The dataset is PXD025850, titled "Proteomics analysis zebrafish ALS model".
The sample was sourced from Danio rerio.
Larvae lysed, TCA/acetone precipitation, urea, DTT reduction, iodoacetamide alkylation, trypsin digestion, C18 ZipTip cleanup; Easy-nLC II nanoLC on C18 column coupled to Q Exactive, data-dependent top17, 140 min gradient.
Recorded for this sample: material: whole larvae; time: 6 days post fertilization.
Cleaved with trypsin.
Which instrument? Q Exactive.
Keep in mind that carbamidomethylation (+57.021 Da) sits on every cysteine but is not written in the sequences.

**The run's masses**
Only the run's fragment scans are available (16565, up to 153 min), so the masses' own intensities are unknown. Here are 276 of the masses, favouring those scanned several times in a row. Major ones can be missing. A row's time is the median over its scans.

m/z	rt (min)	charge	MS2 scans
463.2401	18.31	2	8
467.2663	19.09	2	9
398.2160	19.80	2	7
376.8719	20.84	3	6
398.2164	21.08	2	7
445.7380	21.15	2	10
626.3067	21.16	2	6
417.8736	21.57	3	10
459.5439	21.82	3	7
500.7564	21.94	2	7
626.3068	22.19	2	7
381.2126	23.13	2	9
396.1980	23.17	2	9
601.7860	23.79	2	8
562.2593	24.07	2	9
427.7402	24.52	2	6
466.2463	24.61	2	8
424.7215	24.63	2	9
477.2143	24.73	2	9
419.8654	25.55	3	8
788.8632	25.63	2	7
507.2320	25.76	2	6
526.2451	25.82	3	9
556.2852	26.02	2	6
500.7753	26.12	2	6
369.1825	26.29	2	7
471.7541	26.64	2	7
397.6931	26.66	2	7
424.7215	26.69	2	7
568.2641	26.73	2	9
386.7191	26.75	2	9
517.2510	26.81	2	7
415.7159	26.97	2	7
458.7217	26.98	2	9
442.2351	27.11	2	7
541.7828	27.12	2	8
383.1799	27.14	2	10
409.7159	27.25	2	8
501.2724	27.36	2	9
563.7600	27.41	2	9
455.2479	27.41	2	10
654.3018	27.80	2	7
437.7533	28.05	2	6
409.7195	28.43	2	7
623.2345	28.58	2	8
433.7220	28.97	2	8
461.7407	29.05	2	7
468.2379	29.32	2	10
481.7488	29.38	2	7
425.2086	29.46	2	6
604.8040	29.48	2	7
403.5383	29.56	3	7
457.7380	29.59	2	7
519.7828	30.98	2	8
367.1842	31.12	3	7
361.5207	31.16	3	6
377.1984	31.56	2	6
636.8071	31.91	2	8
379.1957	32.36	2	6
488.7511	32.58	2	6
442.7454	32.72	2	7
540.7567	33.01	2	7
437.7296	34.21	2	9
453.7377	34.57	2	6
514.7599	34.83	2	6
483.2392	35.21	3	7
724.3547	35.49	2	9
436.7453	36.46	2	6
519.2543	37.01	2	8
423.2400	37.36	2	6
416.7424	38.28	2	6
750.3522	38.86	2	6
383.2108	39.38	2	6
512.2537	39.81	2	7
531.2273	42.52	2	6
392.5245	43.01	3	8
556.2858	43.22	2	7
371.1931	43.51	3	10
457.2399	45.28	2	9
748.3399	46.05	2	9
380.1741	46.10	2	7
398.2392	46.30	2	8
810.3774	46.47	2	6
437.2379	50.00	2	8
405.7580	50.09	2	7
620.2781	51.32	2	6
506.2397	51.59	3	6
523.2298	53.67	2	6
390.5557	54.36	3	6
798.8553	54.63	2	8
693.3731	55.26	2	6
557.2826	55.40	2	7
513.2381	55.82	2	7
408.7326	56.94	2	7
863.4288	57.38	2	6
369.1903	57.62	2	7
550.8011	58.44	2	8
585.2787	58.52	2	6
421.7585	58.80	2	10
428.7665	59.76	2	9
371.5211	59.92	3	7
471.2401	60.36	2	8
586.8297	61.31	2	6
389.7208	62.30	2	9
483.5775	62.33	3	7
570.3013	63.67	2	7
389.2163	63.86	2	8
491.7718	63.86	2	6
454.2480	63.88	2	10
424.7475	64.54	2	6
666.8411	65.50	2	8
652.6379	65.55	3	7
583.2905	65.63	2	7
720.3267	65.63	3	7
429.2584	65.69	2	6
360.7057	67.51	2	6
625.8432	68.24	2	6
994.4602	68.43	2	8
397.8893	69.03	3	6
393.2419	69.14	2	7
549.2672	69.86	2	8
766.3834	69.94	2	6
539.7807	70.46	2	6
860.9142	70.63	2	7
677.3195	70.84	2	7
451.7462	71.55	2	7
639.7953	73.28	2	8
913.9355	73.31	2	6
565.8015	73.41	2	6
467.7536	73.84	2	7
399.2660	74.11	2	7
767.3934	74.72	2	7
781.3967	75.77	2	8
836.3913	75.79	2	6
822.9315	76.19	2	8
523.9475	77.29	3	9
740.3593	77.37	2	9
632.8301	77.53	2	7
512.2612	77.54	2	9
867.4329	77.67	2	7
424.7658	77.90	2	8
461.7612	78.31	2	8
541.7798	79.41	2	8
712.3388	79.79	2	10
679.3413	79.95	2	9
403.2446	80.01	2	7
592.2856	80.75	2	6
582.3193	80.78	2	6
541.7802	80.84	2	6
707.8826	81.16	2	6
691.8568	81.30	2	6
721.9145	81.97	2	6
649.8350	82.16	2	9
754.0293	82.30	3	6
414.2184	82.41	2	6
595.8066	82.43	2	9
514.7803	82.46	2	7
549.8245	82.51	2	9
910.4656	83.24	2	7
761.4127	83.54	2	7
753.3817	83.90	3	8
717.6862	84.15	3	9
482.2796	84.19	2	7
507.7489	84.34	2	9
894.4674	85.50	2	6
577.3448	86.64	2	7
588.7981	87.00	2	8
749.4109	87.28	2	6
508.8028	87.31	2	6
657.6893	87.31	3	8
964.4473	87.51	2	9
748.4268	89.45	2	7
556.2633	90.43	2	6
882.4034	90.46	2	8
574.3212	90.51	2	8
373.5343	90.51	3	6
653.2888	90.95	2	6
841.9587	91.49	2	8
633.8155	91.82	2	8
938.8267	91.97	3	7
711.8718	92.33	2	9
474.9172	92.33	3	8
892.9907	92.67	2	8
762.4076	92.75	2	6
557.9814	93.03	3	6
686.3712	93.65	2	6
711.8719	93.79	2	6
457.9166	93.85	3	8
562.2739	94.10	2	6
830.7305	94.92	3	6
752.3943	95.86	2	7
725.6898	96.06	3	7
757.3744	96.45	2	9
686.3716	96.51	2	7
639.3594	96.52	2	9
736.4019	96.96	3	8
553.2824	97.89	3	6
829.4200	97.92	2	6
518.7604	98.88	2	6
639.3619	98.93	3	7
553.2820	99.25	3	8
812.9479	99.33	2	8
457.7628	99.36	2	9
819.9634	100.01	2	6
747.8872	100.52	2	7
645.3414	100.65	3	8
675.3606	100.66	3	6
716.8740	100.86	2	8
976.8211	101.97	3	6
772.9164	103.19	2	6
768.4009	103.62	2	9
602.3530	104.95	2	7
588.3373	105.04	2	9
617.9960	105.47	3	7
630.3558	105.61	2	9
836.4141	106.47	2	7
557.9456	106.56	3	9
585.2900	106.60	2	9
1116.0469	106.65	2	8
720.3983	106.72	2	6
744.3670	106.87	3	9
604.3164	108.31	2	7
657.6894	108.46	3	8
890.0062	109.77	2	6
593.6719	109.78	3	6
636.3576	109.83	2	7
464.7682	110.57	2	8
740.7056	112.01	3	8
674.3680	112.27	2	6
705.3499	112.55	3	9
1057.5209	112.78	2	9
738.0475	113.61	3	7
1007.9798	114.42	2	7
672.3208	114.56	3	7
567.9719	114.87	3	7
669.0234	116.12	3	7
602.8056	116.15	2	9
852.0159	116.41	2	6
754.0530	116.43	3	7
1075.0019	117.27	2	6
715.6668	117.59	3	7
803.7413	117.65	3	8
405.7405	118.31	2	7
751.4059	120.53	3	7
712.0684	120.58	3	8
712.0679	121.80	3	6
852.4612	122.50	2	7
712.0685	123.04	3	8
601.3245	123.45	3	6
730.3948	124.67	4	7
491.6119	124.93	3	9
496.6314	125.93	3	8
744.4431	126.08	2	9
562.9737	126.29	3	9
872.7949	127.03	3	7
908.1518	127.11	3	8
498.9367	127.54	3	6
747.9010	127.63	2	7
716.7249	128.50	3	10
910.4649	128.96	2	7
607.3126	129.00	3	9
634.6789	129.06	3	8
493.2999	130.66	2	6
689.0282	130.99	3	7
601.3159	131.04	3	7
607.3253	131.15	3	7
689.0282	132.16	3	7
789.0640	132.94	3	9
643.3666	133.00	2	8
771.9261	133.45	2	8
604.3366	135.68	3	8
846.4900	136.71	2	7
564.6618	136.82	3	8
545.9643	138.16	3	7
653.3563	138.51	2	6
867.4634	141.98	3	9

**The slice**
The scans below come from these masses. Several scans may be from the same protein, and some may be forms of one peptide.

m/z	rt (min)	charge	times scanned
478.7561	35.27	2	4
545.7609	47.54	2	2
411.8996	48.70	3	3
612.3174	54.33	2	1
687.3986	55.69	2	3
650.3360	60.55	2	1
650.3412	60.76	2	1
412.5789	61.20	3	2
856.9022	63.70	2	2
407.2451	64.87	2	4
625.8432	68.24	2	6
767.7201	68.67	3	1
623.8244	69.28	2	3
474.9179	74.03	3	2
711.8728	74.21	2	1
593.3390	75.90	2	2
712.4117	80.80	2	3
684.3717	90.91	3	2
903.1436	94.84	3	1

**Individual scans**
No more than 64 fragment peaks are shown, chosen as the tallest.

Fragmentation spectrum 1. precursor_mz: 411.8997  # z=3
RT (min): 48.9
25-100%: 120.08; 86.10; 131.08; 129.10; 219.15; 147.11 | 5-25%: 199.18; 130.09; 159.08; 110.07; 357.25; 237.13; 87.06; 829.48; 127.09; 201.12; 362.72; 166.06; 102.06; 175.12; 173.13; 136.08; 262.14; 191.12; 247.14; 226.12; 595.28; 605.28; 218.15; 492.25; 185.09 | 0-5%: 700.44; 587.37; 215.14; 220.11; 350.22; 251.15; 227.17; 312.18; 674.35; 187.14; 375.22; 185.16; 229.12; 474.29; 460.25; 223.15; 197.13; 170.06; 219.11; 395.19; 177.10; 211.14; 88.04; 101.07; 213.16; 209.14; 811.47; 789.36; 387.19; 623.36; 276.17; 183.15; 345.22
Peak assignments: 86.10: imm L/I, 87.06: imm N, 102.06: imm E, 120.08: imm F, 129.10: y1-H2O, 130.09: y1-NH3, 131.08: a2, 147.11: y1, 159.08: b2, 183.15: int PI-CO, 191.12: int AF-CO, 201.12: int VE-CO, 211.14: int PI, 219.11: int AF, 219.15: int FV-CO, 229.12: int VE, 247.14: int FV, 357.25: y3, 700.44: y6, 811.47: y7-H2O, 829.48: y7
Best candidate: SAFVETNKPIK
Match probability: 0.99
From: Titin isoform X4 (ttn.1, A0AC58GHI6)

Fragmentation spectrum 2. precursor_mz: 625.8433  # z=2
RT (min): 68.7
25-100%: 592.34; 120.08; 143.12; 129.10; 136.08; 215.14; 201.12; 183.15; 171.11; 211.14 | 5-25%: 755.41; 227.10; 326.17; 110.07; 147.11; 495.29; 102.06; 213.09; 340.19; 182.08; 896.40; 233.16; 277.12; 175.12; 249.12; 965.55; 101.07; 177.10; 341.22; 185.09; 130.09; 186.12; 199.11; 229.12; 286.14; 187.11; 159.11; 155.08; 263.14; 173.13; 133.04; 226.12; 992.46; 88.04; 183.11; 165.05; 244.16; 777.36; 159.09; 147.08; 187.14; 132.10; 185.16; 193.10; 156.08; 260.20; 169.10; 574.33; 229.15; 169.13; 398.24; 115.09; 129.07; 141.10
Peak assignments: 88.04: imm D, 129.10: y1-H2O, 130.09: y1-NH3, 136.08: imm Y, 143.12: a2, 147.11: y1, 171.11: b2, 244.16: y2, 286.14: b3, 326.17: int DPL, 341.22: y3, 398.24: y4, 495.29: y5, 592.34: y6, 755.41: y7, 965.55: y9
Best candidate: AVDPLYPPGPPK
Match probability: 0.99
From: Titin isoform X4 (ttn.1, A0AC58GHI6)

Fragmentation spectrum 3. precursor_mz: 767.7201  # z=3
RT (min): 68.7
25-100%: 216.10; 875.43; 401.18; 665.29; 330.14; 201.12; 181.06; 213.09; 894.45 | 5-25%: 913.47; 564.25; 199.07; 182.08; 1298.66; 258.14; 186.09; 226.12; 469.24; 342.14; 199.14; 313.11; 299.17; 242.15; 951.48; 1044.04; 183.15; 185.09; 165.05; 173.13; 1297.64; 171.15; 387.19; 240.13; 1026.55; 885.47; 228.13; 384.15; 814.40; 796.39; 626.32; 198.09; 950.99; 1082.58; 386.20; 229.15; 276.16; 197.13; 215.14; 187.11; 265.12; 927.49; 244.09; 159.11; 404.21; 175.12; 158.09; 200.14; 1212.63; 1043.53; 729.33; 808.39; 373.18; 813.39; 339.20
Peak assignments: 158.09: int NA-CO, 159.11: int SV-CO, 173.13: int IS-CO, 185.09: int PD-CO, 186.09: int NA, 187.11: int SV, 197.13: int VP, 198.09: b2-H2O, 199.07: b2-NH3, 201.12: int IS, 213.09: int PD, 215.14: int IT, 216.10: b2, 242.15: int AIG, 258.14: y2-H2O, 276.16: y2, 299.17: int NAI, 313.11: b3-NH3, 330.14: b3, 373.18: a4, 384.15: b4-NH3, 386.20: y3-H2O, 387.19: y3-NH3, 401.18: b4, 404.21: y3, 564.25: y4, 665.29: y5, 875.43: y7, 894.45: y16++, 927.49: b9, 950.99: y17++, 951.48: y17++ isotope, 1043.53: y19++, 1044.04: y19++ isotope
Best candidate: SQNAIGISRPDTSVPITCQEK
Match probability: 0.99
From: Titin isoform X4 (ttn.1, A0AC58GHI6)

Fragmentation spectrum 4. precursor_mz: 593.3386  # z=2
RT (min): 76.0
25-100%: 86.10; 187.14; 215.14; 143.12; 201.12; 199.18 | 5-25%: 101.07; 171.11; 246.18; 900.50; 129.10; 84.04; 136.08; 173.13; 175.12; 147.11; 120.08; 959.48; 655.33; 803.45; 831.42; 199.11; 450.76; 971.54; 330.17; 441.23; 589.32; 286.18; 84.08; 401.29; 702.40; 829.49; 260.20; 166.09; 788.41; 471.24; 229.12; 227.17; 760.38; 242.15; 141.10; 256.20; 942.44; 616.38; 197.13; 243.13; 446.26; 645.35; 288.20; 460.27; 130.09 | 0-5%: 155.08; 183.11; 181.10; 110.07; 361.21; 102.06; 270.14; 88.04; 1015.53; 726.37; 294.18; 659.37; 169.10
Peak assignments: 84.04: imm E-H2O, 84.08: imm K-NH3, 86.10: imm L/I, 88.04: imm D, 102.06: imm E, 129.10: y1-H2O, 130.09: y1-NH3, 141.10: int AP-CO, 147.11: y1, 169.10: int AP, 171.11: int PT-CO, 181.10: int PT-H2O, 187.14: a2, 197.13: b2-H2O, 199.11: int PT, 201.12: int EV-CO, 215.14: b2, 229.12: int EV, 243.13: int IE, 246.18: y2, 270.14: int APT, 286.18: b3, 361.21: y3, 441.23: int PTIE, 450.76: y8++, 460.27: y4, 589.32: y5, 655.33: int PTIEVD, 702.40: y6, 803.45: y7, 900.50: y8, 971.54: y9
Best candidate: TLAPTIEVDVK
Match probability: 0.99
From: Titin isoform X4 (ttn.1, A0AC58GHI6)

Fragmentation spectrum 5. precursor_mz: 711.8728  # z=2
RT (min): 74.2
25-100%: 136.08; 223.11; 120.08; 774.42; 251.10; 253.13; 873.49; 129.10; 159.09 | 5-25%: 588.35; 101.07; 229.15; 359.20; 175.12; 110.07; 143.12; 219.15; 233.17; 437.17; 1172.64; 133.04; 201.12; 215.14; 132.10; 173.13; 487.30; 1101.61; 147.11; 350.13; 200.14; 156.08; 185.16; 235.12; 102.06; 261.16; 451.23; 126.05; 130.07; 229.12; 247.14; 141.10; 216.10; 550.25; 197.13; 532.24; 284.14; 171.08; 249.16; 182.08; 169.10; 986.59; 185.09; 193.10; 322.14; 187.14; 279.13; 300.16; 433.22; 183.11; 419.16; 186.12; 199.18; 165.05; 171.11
Peak assignments: 136.08: imm Y, 159.09: imm W, 175.12: y1, 185.09: int PS, 201.12: int DL-CO, 223.11: a2, 229.12: int DL, 251.10: b2, 300.16: int ADL, 322.14: b3, 350.13: int YAD, 359.20: y3, 419.16: b4-H2O, 437.17: b4, 487.30: y4, 532.24: b5-H2O, 550.25: b5, 588.35: y5, 774.42: y6, 873.49: y7, 986.59: y8, 1101.61: y9, 1172.64: y10
Best candidate: SYADLVWTKPSR
Match probability: 0.99
From: Titin isoform X4 (ttn.1, A0AC58GHI6)

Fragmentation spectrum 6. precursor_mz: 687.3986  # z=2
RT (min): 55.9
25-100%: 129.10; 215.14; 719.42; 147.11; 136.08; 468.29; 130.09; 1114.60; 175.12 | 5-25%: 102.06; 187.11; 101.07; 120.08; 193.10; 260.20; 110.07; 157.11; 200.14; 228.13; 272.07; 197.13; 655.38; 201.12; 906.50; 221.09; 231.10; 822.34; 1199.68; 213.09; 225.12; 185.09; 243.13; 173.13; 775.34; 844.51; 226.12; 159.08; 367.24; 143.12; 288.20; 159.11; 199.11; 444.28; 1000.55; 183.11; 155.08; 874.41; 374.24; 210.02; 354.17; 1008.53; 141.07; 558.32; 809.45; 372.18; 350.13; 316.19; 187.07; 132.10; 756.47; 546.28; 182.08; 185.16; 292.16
Peak assignments: 129.10: y1-H2O, 130.09: y1-NH3, 147.11: y1, 260.20: y2, 367.24: b3, 374.24: y3, 468.29: b4, 558.32: y5, 655.38: y6, 719.42: b7, 809.45: y8, 906.50: y9, 1000.55: b10, 1114.60: b11, 1199.68: y12-H2O
Best candidate: RPITPPGPPSNIK
Match probability: 0.99
From: Titin isoform X4 (ttn.1, A0AC58GHI6)

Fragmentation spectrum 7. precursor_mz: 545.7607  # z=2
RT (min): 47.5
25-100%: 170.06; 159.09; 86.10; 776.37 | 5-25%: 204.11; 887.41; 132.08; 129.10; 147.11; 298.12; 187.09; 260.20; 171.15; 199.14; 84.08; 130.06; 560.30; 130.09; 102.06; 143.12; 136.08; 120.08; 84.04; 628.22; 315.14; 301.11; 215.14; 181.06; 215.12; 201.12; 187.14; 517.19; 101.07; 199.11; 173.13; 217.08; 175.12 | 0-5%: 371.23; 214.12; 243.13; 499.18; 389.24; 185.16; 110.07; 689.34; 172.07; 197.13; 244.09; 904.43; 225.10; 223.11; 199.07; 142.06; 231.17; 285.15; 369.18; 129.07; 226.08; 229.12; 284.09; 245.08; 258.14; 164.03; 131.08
Peak assignments: 84.04: imm E-H2O, 84.08: imm K-NH3, 86.10: imm L/I, 101.07: imm Q, 102.06: imm E, 129.10: y1-H2O, 130.09: y1-NH3, 147.11: y1, 159.09: imm W, 172.07: int GN, 199.07: int SE-H2O, 215.14: int EL-CO, 217.08: int SE, 226.08: int NE-H2O, 243.13: int EL, 244.09: int NE, 260.20: y2, 298.12: b2-NH3, 301.11: int EGN, 315.14: b2, 371.23: y3-H2O, 389.24: y3, 560.30: y5, 689.34: y6, 776.37: y7, 887.41: y8-NH3, 904.43: y8
Best candidate: WQSEGNELK
Match probability: 0.99
From: Titin isoform X4 (ttn.1, A0AC58GHI6)

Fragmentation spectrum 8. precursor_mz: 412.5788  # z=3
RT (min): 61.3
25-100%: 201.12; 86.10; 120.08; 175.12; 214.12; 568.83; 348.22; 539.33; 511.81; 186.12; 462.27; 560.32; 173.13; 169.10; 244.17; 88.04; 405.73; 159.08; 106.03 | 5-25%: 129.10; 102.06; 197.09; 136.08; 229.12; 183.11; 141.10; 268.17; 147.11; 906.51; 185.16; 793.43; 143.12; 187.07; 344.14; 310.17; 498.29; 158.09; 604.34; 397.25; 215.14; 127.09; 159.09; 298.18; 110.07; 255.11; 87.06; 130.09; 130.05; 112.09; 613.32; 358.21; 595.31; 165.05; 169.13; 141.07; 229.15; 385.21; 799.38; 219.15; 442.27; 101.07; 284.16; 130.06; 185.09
Peak assignments: 86.10: imm L/I, 87.06: imm N, 88.04: imm D, 112.09: imm R-NH3, 158.09: y1-NH3, 175.12: y1, 186.12: a2, 197.09: b2-NH3, 201.12: int LD-CO, 214.12: b2, 229.12: int LD, 268.17: int GPI, 348.22: y6++, 405.73: y7++, 442.27: y4, 462.27: y8++, 511.81: y9++, 539.33: y5, 560.32: y10-NH3++, 568.83: y10++, 793.43: y7-NH3, 906.51: y8-NH3
Best candidate: VNVLDRPGPIR
Match probability: 0.99
From: Titin isoform X4 (ttn.1, A0AC58GHI6)

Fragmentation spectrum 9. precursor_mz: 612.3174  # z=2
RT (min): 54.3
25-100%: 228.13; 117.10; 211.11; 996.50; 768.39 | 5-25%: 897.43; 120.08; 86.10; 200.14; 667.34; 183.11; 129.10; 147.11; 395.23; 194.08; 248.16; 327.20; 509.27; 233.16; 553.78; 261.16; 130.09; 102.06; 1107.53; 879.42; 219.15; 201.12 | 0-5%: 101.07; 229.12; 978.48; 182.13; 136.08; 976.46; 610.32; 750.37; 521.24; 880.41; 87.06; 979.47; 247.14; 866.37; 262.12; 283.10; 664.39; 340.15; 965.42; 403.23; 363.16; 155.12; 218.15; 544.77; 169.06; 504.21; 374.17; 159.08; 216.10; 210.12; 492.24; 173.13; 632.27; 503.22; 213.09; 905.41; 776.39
Peak assignments: 87.06: imm N, 101.07: imm Q, 102.06: imm E, 120.08: imm F, 129.10: y1-H2O, 130.09: y1-NH3, 147.11: y1, 159.08: int TG, 200.14: a2, 201.12: int VE-CO, 210.12: b2-H2O, 211.11: b2-NH3, 216.10: int TN, 228.13: b2, 229.12: int VE, 248.16: y2, 262.12: int NF, 327.20: b3, 363.16: int TNF, 374.17: int TGTN, 395.23: y3, 492.24: y4-NH3, 509.27: y4, 553.78: y10-H2O++, 610.32: y5, 667.34: y6, 750.37: y7-H2O, 768.39: y7, 879.42: y8-H2O, 880.41: y8-NH3, 897.43: y8, 976.46: b9, 979.47: y9-NH3, 996.50: y9, 1107.53: y10-NH3
Best candidate: VQVETGTNFTK
Match probability: 0.99
From: Titin isoform X4 (ttn.1, A0AC58GHI6)

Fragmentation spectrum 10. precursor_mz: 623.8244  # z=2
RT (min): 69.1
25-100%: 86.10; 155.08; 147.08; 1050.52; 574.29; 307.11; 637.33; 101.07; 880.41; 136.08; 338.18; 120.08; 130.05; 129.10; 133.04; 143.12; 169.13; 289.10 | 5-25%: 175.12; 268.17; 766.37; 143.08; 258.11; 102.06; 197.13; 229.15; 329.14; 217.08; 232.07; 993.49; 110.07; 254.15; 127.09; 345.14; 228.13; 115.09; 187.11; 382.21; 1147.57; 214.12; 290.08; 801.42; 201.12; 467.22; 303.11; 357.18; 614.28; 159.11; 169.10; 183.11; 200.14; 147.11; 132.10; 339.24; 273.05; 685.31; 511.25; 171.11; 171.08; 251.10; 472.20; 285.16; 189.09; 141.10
Peak assignments: 86.10: imm L/I, 102.06: imm E, 136.08: imm Y, 169.13: a2, 175.12: y1, 197.13: b2, 254.15: b3, 268.17: int PGL, 285.16: int GLN, 338.18: y2, 357.18: int LNE, 382.21: int PGLN, 467.22: y3, 511.25: int PGLNE, 574.29: y10++, 637.33: y5, 766.37: y6, 880.41: y7, 993.49: y8, 1050.52: y9, 1147.57: y10
Best candidate: VPGLNEGIEYR
Match probability: 0.99
From: Titin isoform X4 (ttn.1, A0AC58GHI6)

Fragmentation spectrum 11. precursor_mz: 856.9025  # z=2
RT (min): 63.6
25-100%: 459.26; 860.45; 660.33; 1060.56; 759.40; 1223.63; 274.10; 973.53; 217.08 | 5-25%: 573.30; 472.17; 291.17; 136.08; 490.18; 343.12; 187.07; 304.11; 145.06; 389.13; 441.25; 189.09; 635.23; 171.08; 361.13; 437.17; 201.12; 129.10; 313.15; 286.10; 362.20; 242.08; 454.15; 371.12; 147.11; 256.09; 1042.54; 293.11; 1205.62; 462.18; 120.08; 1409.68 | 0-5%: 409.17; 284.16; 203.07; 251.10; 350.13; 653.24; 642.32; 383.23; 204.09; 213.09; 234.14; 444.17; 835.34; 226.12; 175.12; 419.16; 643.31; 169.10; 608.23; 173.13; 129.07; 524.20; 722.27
Peak assignments: 129.07: int AG, 129.10: y1-H2O, 136.08: imm Y, 145.06: int SG, 147.11: y1, 169.10: int PA, 173.13: int SL-CO, 187.07: int GE, 189.09: a2, 201.12: int SL, 203.07: int DS, 217.08: b2, 226.12: int PAG, 234.14: y2, 251.10: int YS, 256.09: int SGE-H2O, 274.10: int SGE, 286.10: b3-H2O, 291.17: y3, 293.11: int EY, 304.11: b3, 313.15: int PAGS, 343.12: b4-H2O, 350.13: int GEY, 361.13: b4, 362.20: y4, 389.13: int DSGE, 437.17: int SGEY, 441.25: y5-H2O, 459.26: y5, 462.18: a5, 472.17: b5-H2O, 490.18: b5, 573.30: y6, 635.23: b6-H2O, 642.32: y7-H2O, 643.31: y7-NH3, 653.24: b6, 660.33: y7, 722.27: b7-H2O, 759.40: y8, 835.34: b8-H2O, 860.45: y9, 973.53: y10, 1060.56: y11, 1205.62: y12-H2O, 1223.63: y12, 1409.68: y14
Best candidate: TDSGEYSLTVSNPAGSK
Match probability: 0.99
From: Titin isoform X4 (ttn.1, A0AC58GHI6)

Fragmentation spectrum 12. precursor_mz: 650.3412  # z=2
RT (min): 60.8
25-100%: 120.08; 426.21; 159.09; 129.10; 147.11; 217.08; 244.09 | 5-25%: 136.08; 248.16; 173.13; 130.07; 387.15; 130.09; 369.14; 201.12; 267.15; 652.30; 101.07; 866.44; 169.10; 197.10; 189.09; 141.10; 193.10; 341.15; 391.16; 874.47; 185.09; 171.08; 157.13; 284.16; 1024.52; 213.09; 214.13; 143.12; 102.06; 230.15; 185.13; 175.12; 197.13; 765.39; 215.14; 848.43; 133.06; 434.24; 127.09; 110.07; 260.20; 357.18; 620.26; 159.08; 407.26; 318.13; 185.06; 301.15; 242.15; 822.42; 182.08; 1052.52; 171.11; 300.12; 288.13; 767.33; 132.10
Peak assignments: 102.06: imm E, 129.10: y1-H2O, 130.09: y1-NH3, 147.11: y1, 159.09: imm W, 197.10: b2-NH3, 214.13: b2, 230.15: y2-H2O, 248.16: y2, 426.21: b4, 434.24: y3, 652.30: b6, 765.39: b7, 848.43: b8-H2O, 866.44: b8, 874.47: y7, 1024.52: a9, 1052.52: b9
Best candidate: GRPDPEITWTK
Match probability: 0.99
From: Titin isoform X4 (ttn.1, A0AC58GHI6)

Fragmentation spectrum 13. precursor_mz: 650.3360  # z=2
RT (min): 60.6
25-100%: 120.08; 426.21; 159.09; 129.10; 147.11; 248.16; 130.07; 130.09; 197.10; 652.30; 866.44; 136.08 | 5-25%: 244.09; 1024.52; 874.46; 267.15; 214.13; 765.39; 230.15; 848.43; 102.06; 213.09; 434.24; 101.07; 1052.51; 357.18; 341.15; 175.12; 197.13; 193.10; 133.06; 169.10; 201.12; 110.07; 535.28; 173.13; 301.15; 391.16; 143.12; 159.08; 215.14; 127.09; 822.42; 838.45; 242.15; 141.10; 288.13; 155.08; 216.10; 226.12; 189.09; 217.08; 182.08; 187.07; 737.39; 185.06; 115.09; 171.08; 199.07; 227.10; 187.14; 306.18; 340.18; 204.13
The same precursor as scan 12 and at about the same time. The peaks in common include scan 12's b6, b7, b8, b9, y1, y2, y3 and y7.
Peak assignments: 102.06: imm E, 129.10: y1-H2O, 130.09: y1-NH3, 147.11: y1, 159.09: imm W, 187.14: int IT-CO, 197.10: b2-NH3, 197.13: int IT-H2O, 213.09: int PD, 214.13: b2, 215.14: int IT, 227.10: int PE, 230.15: y2-H2O, 248.16: y2, 288.13: int TW, 340.18: int PEI, 426.21: b4, 434.24: y3, 535.28: y4, 652.30: b6, 737.39: a7, 765.39: b7, 838.45: a8, 848.43: b8-H2O, 866.44: b8, 874.46: y7, 1024.52: a9, 1052.51: b9
Best candidate: GRPDPEITWTK
Match probability: 0.99
From: Titin isoform X4 (ttn.1, A0AC58GHI6)

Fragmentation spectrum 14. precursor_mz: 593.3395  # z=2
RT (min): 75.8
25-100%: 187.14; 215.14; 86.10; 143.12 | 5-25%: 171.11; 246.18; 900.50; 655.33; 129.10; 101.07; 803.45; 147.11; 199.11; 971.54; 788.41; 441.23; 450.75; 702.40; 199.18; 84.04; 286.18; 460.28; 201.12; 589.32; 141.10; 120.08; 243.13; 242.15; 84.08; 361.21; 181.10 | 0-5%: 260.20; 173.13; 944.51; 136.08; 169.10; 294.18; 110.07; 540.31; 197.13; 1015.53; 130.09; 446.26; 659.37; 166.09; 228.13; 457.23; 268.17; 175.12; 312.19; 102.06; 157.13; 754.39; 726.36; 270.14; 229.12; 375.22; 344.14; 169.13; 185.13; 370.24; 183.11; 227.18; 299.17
The same precursor as scan 4 and at about the same time. Recurring here: that scan's y3, y4, y5, y6, y7, y8, y8++ and y9.
Peak assignments: 84.04: imm E-H2O, 84.08: imm K-NH3, 86.10: imm L/I, 102.06: imm E, 129.10: y1-H2O, 130.09: y1-NH3, 141.10: int AP-CO, 147.11: y1, 157.13: int LA-CO, 169.10: int AP, 171.11: int PT-CO, 181.10: int PT-H2O, 185.13: int LA, 187.14: a2, 197.13: b2-H2O, 199.11: int PT, 201.12: int EV-CO, 215.14: b2, 229.12: int EV, 243.13: int IE, 246.18: y2, 268.17: b3-H2O, 270.14: int APT, 286.18: b3, 294.18: int PTI-H2O, 312.19: int PTI, 344.14: int EVD, 361.21: y3, 441.23: int PTIE, 450.75: y8++, 457.23: int IEVD, 460.28: y4, 589.32: y5, 655.33: int PTIEVD, 702.40: y6, 803.45: y7, 900.50: y8, 971.54: y9
Best candidate: TLAPTIEVDVK
Match probability: 0.99
From: Titin isoform X4 (ttn.1, A0AC58GHI6)

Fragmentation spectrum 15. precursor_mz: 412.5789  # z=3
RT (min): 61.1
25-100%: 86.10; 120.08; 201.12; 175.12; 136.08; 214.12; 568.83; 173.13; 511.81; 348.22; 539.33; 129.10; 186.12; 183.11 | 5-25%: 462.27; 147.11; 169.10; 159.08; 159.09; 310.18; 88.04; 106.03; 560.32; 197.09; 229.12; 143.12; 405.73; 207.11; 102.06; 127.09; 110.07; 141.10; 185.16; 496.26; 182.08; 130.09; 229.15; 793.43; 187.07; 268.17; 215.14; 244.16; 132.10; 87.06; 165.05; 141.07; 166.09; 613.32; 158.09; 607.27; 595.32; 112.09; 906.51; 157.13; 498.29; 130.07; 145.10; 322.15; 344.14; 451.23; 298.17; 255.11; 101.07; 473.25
The same precursor as scan 8 and at about the same time. Recurring here: scan 8's b2, y1, y5, y6++, y7++, y8++, y9++ and y10++.
Peak assignments: 86.10: imm L/I, 87.06: imm N, 88.04: imm D, 112.09: imm R-NH3, 158.09: y1-NH3, 175.12: y1, 186.12: a2, 197.09: b2-NH3, 214.12: b2, 268.17: int GPI, 348.22: y6++, 405.73: y7++, 462.27: y8++, 511.81: y9++, 539.33: y5, 560.32: y10-NH3++, 568.83: y10++, 793.43: y7-NH3, 906.51: y8-NH3
Best candidate: VNVLDRPGPIR
Match probability: 0.99
From: Titin isoform X4 (ttn.1, A0AC58GHI6)

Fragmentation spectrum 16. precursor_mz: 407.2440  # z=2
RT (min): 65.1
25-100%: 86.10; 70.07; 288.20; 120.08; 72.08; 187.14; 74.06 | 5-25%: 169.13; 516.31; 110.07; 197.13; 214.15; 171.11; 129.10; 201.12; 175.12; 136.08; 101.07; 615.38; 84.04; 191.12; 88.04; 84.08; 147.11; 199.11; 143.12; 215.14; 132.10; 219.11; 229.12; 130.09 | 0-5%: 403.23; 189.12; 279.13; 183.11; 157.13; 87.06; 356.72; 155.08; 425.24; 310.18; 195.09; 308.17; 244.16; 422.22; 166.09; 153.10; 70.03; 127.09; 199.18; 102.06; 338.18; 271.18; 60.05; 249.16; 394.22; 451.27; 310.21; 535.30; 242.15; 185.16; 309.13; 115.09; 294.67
Peak assignments: 70.07: imm P, 72.08: imm V, 74.06: a1, 86.10: imm L/I, 88.04: imm D, 169.13: int PV-CO, 171.11: a2, 175.12: y1, 197.13: int PV, 199.11: b2, 201.12: int LD-CO, 229.12: int LD, 271.18: y2-NH3, 288.20: y2, 310.21: int PVL, 356.72: y6++, 403.23: y3, 425.24: int PVLD, 516.31: y4, 615.38: y5
Best candidate: TPVLDIR
Match probability: 0.95
From: Titin isoform X4 (ttn.1, A0AC58GHI6)

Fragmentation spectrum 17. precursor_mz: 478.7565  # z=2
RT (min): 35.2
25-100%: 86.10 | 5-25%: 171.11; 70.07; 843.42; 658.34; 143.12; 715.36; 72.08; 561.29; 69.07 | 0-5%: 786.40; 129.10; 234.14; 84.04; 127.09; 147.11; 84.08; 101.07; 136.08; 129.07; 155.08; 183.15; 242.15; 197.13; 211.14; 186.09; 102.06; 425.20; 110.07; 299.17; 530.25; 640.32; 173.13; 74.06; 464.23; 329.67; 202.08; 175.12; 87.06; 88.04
Peak assignments: 70.07: imm P, 74.06: imm T, 84.04: imm E-H2O, 84.08: imm K-NH3, 86.10: imm L/I, 101.07: int GA-CO, 102.06: imm E, 127.09: int GP-CO, 129.07: int GA, 129.10: y1-H2O, 143.12: a2, 147.11: y1, 155.08: int GP, 171.11: b2, 186.09: int GAG, 234.14: y2, 242.15: b3, 299.17: b4, 329.67: y6++, 425.20: int PPTE, 561.29: y5, 640.32: y6-H2O, 658.34: y6, 715.36: y7, 786.40: y8, 843.42: y9
Best candidate: IGAGPPTESK
Match probability: 0.99
From: Titin isoform X4 (ttn.1, A0AC58GHI6)

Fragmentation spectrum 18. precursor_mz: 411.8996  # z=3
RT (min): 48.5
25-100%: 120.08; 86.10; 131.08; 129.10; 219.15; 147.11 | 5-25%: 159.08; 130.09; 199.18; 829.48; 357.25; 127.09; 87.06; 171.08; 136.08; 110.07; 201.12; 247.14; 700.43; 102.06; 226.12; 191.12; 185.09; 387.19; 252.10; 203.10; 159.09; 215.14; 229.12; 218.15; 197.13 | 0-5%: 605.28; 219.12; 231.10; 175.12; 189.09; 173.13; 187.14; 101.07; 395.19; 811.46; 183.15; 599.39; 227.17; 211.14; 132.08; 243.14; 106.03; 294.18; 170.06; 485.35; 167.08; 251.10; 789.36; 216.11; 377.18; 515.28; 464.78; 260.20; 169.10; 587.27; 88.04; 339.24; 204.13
The same precursor as scan 1 and at about the same time. Shared peaks include that scan's b2, y1, y3, y6 and y7.
Peak assignments: 86.10: imm L/I, 87.06: imm N, 102.06: imm E, 120.08: imm F, 129.10: y1-H2O, 130.09: y1-NH3, 131.08: a2, 147.11: y1, 159.08: b2, 183.15: int PI-CO, 201.12: int VE-CO, 203.10: int ET-CO, 211.14: int PI, 219.15: int FV-CO, 229.12: int VE, 231.10: int ET, 243.14: int NK, 247.14: int FV, 260.20: y2, 339.24: y3-H2O, 357.25: y3, 464.78: y8++, 485.35: y4, 599.39: y5, 700.43: y6, 811.46: y7-H2O, 829.48: y7
Best candidate: SAFVETNKPIK
Match probability: 0.99
From: Titin isoform X4 (ttn.1, A0AC58GHI6)

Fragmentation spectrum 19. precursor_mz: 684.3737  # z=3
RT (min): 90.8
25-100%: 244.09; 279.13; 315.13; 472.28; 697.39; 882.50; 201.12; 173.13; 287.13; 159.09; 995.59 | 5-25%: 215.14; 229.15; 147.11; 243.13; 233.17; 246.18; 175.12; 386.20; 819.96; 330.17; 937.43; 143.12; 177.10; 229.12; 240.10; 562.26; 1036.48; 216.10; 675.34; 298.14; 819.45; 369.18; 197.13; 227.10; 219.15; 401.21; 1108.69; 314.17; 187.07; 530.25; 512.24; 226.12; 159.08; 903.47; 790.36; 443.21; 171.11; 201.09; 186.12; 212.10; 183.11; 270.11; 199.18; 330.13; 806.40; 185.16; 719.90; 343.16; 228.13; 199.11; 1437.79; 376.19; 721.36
Peak assignments: 147.11: y1, 216.10: a3, 229.15: y2-NH3, 244.09: b3, 246.18: y2, 287.13: a4, 314.17: int IEA, 315.13: b4, 330.13: int EAE, 330.17: int SIE, 343.16: int GDAV, 401.21: int SIEA, 443.21: int IEAE, 472.28: y4, 697.39: y6, 819.45: y15++, 819.96: y15++ isotope, 882.50: y8, 903.47: b18++, 995.59: y9, 1437.79: y13
Best candidate: AGDAVSIEAELLGKPQPEVK
Match probability: 0.99
From: Titin isoform X4 (ttn.1, A0AC58GHI6)

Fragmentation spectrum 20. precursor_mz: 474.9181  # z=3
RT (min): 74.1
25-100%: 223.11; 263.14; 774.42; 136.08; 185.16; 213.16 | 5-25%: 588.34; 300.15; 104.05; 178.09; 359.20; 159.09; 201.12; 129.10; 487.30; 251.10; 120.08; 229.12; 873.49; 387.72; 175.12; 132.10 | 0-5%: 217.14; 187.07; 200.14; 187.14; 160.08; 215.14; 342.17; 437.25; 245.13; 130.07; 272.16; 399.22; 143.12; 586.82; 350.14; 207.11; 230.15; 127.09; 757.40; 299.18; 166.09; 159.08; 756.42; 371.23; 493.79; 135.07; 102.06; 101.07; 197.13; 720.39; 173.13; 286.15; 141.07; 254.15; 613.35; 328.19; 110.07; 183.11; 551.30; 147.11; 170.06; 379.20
Same neutral mass as scan 5, at another charge and at about the same time. The peaks in common include scan 5's b2, y1, y3, y4, y5, y6 and y7.
Peak assignments: 136.08: imm Y, 159.08: int AD-CO, 159.09: imm W, 175.12: y1, 185.16: int LV-CO, 187.07: int AD, 201.12: int DL-CO, 213.16: int LV, 223.11: a2, 229.12: int DL, 230.15: int TK, 251.10: b2, 286.15: int VW, 300.15: int ADL, 328.19: int DLV, 342.17: y3-NH3, 350.14: int YAD, 359.20: y3, 379.20: y6-NH3++, 387.72: y6++, 399.22: int ADLV, 437.25: y7++, 487.30: y4, 493.79: y8++, 551.30: y9++, 586.82: y10++, 588.34: y5, 756.42: y6-H2O, 757.40: y6-NH3, 774.42: y6, 873.49: y7
Best candidate: SYADLVWTKPSR
Match probability: 0.99
From: Titin isoform X4 (ttn.1, A0AC58GHI6)

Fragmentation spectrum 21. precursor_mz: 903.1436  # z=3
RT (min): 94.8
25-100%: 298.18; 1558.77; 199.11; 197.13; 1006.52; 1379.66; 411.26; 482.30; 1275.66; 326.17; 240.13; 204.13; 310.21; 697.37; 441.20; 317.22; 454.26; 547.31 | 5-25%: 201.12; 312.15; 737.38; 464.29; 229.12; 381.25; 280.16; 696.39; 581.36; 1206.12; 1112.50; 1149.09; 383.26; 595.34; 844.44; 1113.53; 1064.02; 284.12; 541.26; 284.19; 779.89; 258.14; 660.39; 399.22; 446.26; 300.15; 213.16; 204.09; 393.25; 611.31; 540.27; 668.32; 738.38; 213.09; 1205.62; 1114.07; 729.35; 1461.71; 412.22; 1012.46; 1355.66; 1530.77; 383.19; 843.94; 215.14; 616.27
Peak assignments: 197.13: int PV, 199.11: b2, 201.12: int VE-CO, 204.13: y2, 213.09: int DP, 213.16: int VL, 215.14: int IT, 229.12: int VE, 240.13: int EK-H2O, 258.14: int EK, 280.16: b3-H2O, 284.12: int PGE, 284.19: int VLA, 298.18: b3, 300.15: int EIG, 310.21: int PVL, 312.15: int VDP, 317.22: y3, 326.17: int PVE, 381.25: int PVLA, 383.19: int AVDP, 383.26: a4, 393.25: b4-H2O, 399.22: int LAVD, 411.26: b4, 441.20: int DPVE, 446.26: y4, 454.26: int PVEK, 464.29: b5-H2O, 482.30: b5, 547.31: y5, 581.36: b6, 595.34: int PVLAVD, 616.27: int PENFQ, 660.39: y6, 696.39: b7, 729.35: int PENFQI, 779.89: y14++, 843.94: y15++, 844.44: y15++ isotope, 1006.52: y18++, 1064.02: y19++, 1149.09: y21++, 1205.62: y22++, 1206.12: y22++ isotope, 1275.66: y11, 1461.71: y13, 1558.77: y14
Best candidate: TPVLAVDPVEKPGEPENFQITEIGK
Match probability: 0.99
From: Titin isoform X4 (ttn.1, A0AC58GHI6)

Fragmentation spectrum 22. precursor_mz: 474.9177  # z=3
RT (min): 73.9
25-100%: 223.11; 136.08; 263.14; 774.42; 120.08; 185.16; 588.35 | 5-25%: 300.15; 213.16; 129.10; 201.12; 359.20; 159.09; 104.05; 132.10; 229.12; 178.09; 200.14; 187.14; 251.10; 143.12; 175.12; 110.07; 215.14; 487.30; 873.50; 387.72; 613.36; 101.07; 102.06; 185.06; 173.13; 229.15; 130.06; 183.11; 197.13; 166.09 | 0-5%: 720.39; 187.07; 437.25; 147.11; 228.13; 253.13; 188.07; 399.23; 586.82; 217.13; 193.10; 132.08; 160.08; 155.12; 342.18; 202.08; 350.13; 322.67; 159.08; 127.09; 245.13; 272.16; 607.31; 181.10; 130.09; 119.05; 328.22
Same neutral mass as scan 5, at another charge and at about the same time. Recurring here: that scan's b2, y1, y3, y4, y5, y6 and y7.
Peak assignments: 136.08: imm Y, 159.08: int AD-CO, 159.09: imm W, 175.12: y1, 185.16: int LV-CO, 187.07: int AD, 201.12: int DL-CO, 213.16: int LV, 223.11: a2, 229.12: int DL, 251.10: b2, 300.15: int ADL, 342.18: y3-NH3, 350.13: int YAD, 359.20: y3, 387.72: y6++, 399.23: int ADLV, 437.25: y7++, 487.30: y4, 586.82: y10++, 588.35: y5, 774.42: y6, 873.50: y7
Best candidate: SYADLVWTKPSR
Match probability: 0.99
From: Titin isoform X4 (ttn.1, A0AC58GHI6)

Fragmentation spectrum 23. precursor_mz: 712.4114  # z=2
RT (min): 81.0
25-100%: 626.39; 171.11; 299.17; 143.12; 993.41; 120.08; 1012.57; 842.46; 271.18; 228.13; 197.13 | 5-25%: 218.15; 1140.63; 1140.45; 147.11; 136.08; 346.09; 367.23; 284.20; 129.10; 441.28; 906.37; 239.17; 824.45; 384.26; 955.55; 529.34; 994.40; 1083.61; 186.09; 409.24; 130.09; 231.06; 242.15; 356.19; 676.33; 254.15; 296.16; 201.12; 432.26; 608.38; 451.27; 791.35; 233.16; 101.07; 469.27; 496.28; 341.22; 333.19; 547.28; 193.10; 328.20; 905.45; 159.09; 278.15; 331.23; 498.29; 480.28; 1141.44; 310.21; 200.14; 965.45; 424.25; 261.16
Peak assignments: 129.10: y1-H2O, 130.09: y1-NH3, 143.12: a2, 147.11: y1, 171.11: b2, 186.09: int GAG, 200.14: y2-H2O, 201.12: y2-NH3, 218.15: y2, 228.13: int GIG, 242.15: int IGA, 278.15: int PPT-H2O, 284.20: b3, 296.16: int PPT, 299.17: int GIGA, 331.23: y3, 341.22: b4, 409.24: int PPTI, 441.28: a6, 451.27: b6-H2O, 469.27: b6, 480.28: int PPTIA, 529.34: y5, 608.38: y6-H2O, 626.39: y6, 824.45: y8-H2O, 842.46: y8, 955.55: y9, 1012.57: y10, 1083.61: y11, 1140.63: y12
Best candidate: IGIGAGLESPPTIAK
Match probability: 0.99
From: Titin isoform X4 (ttn.1, A0AC58GHI6)
Likely also present: IGIFSDDEDVTGR, charge 2, m/z 712.34; its peaks: 333.19: y3, 432.26: y4, 547.28: y5, 676.33: y6, 791.35: y7, 993.41: y9

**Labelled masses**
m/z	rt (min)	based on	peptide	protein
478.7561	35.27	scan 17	IGAGPPTESK	ttn.1
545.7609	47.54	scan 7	WQSEGNELK	ttn.1
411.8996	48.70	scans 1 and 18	SAFVETNKPIK	ttn.1
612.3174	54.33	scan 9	VQVETGTNFTK	ttn.1
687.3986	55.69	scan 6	RPITPPGPPSNIK	ttn.1
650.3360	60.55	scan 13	GRPDPEITWTK	ttn.1
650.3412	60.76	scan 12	GRPDPEITWTK	ttn.1
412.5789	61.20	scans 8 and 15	VNVLDRPGPIR	ttn.1
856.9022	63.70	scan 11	TDSGEYSLTVSNPAGSK	ttn.1
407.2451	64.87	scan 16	TPVLDIR	ttn.1
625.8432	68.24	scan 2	AVDPLYPPGPPK	ttn.1
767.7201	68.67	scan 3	SQNAIGISRPDTSVPITCQEK	ttn.1
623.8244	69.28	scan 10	VPGLNEGIEYR	ttn.1
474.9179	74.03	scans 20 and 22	SYADLVWTKPSR	ttn.1
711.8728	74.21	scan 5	SYADLVWTKPSR	ttn.1
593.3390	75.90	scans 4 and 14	TLAPTIEVDVK	ttn.1
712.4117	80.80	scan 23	IGIGAGLESPPTIAK	ttn.1
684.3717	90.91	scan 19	AGDAVSIEAELLGKPQPEVK	ttn.1
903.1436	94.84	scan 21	TPVLAVDPVEKPGEPENFQITEIGK	ttn.1

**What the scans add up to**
- Scans 1, 2, 3, 4, 5, 6, 7, 8, 9, 10, 11, 12, 13, 14, 15, 16, 17, 18, 19, 20, 21, 22 and 23: 17 peptides of Titin isoform X4 (ttn.1, A0AC58GHI6). These scans cover residues 11637-11659, 11729-11760, 11789-11797, 11821-11837, 11931-11945, 12002-12008, 12046-12058, 12065-12076, 12112-12122, 12180-12190, 12326-12360, 12461-12480, 12496-12506 and 12537-12547 of its 27519 residues.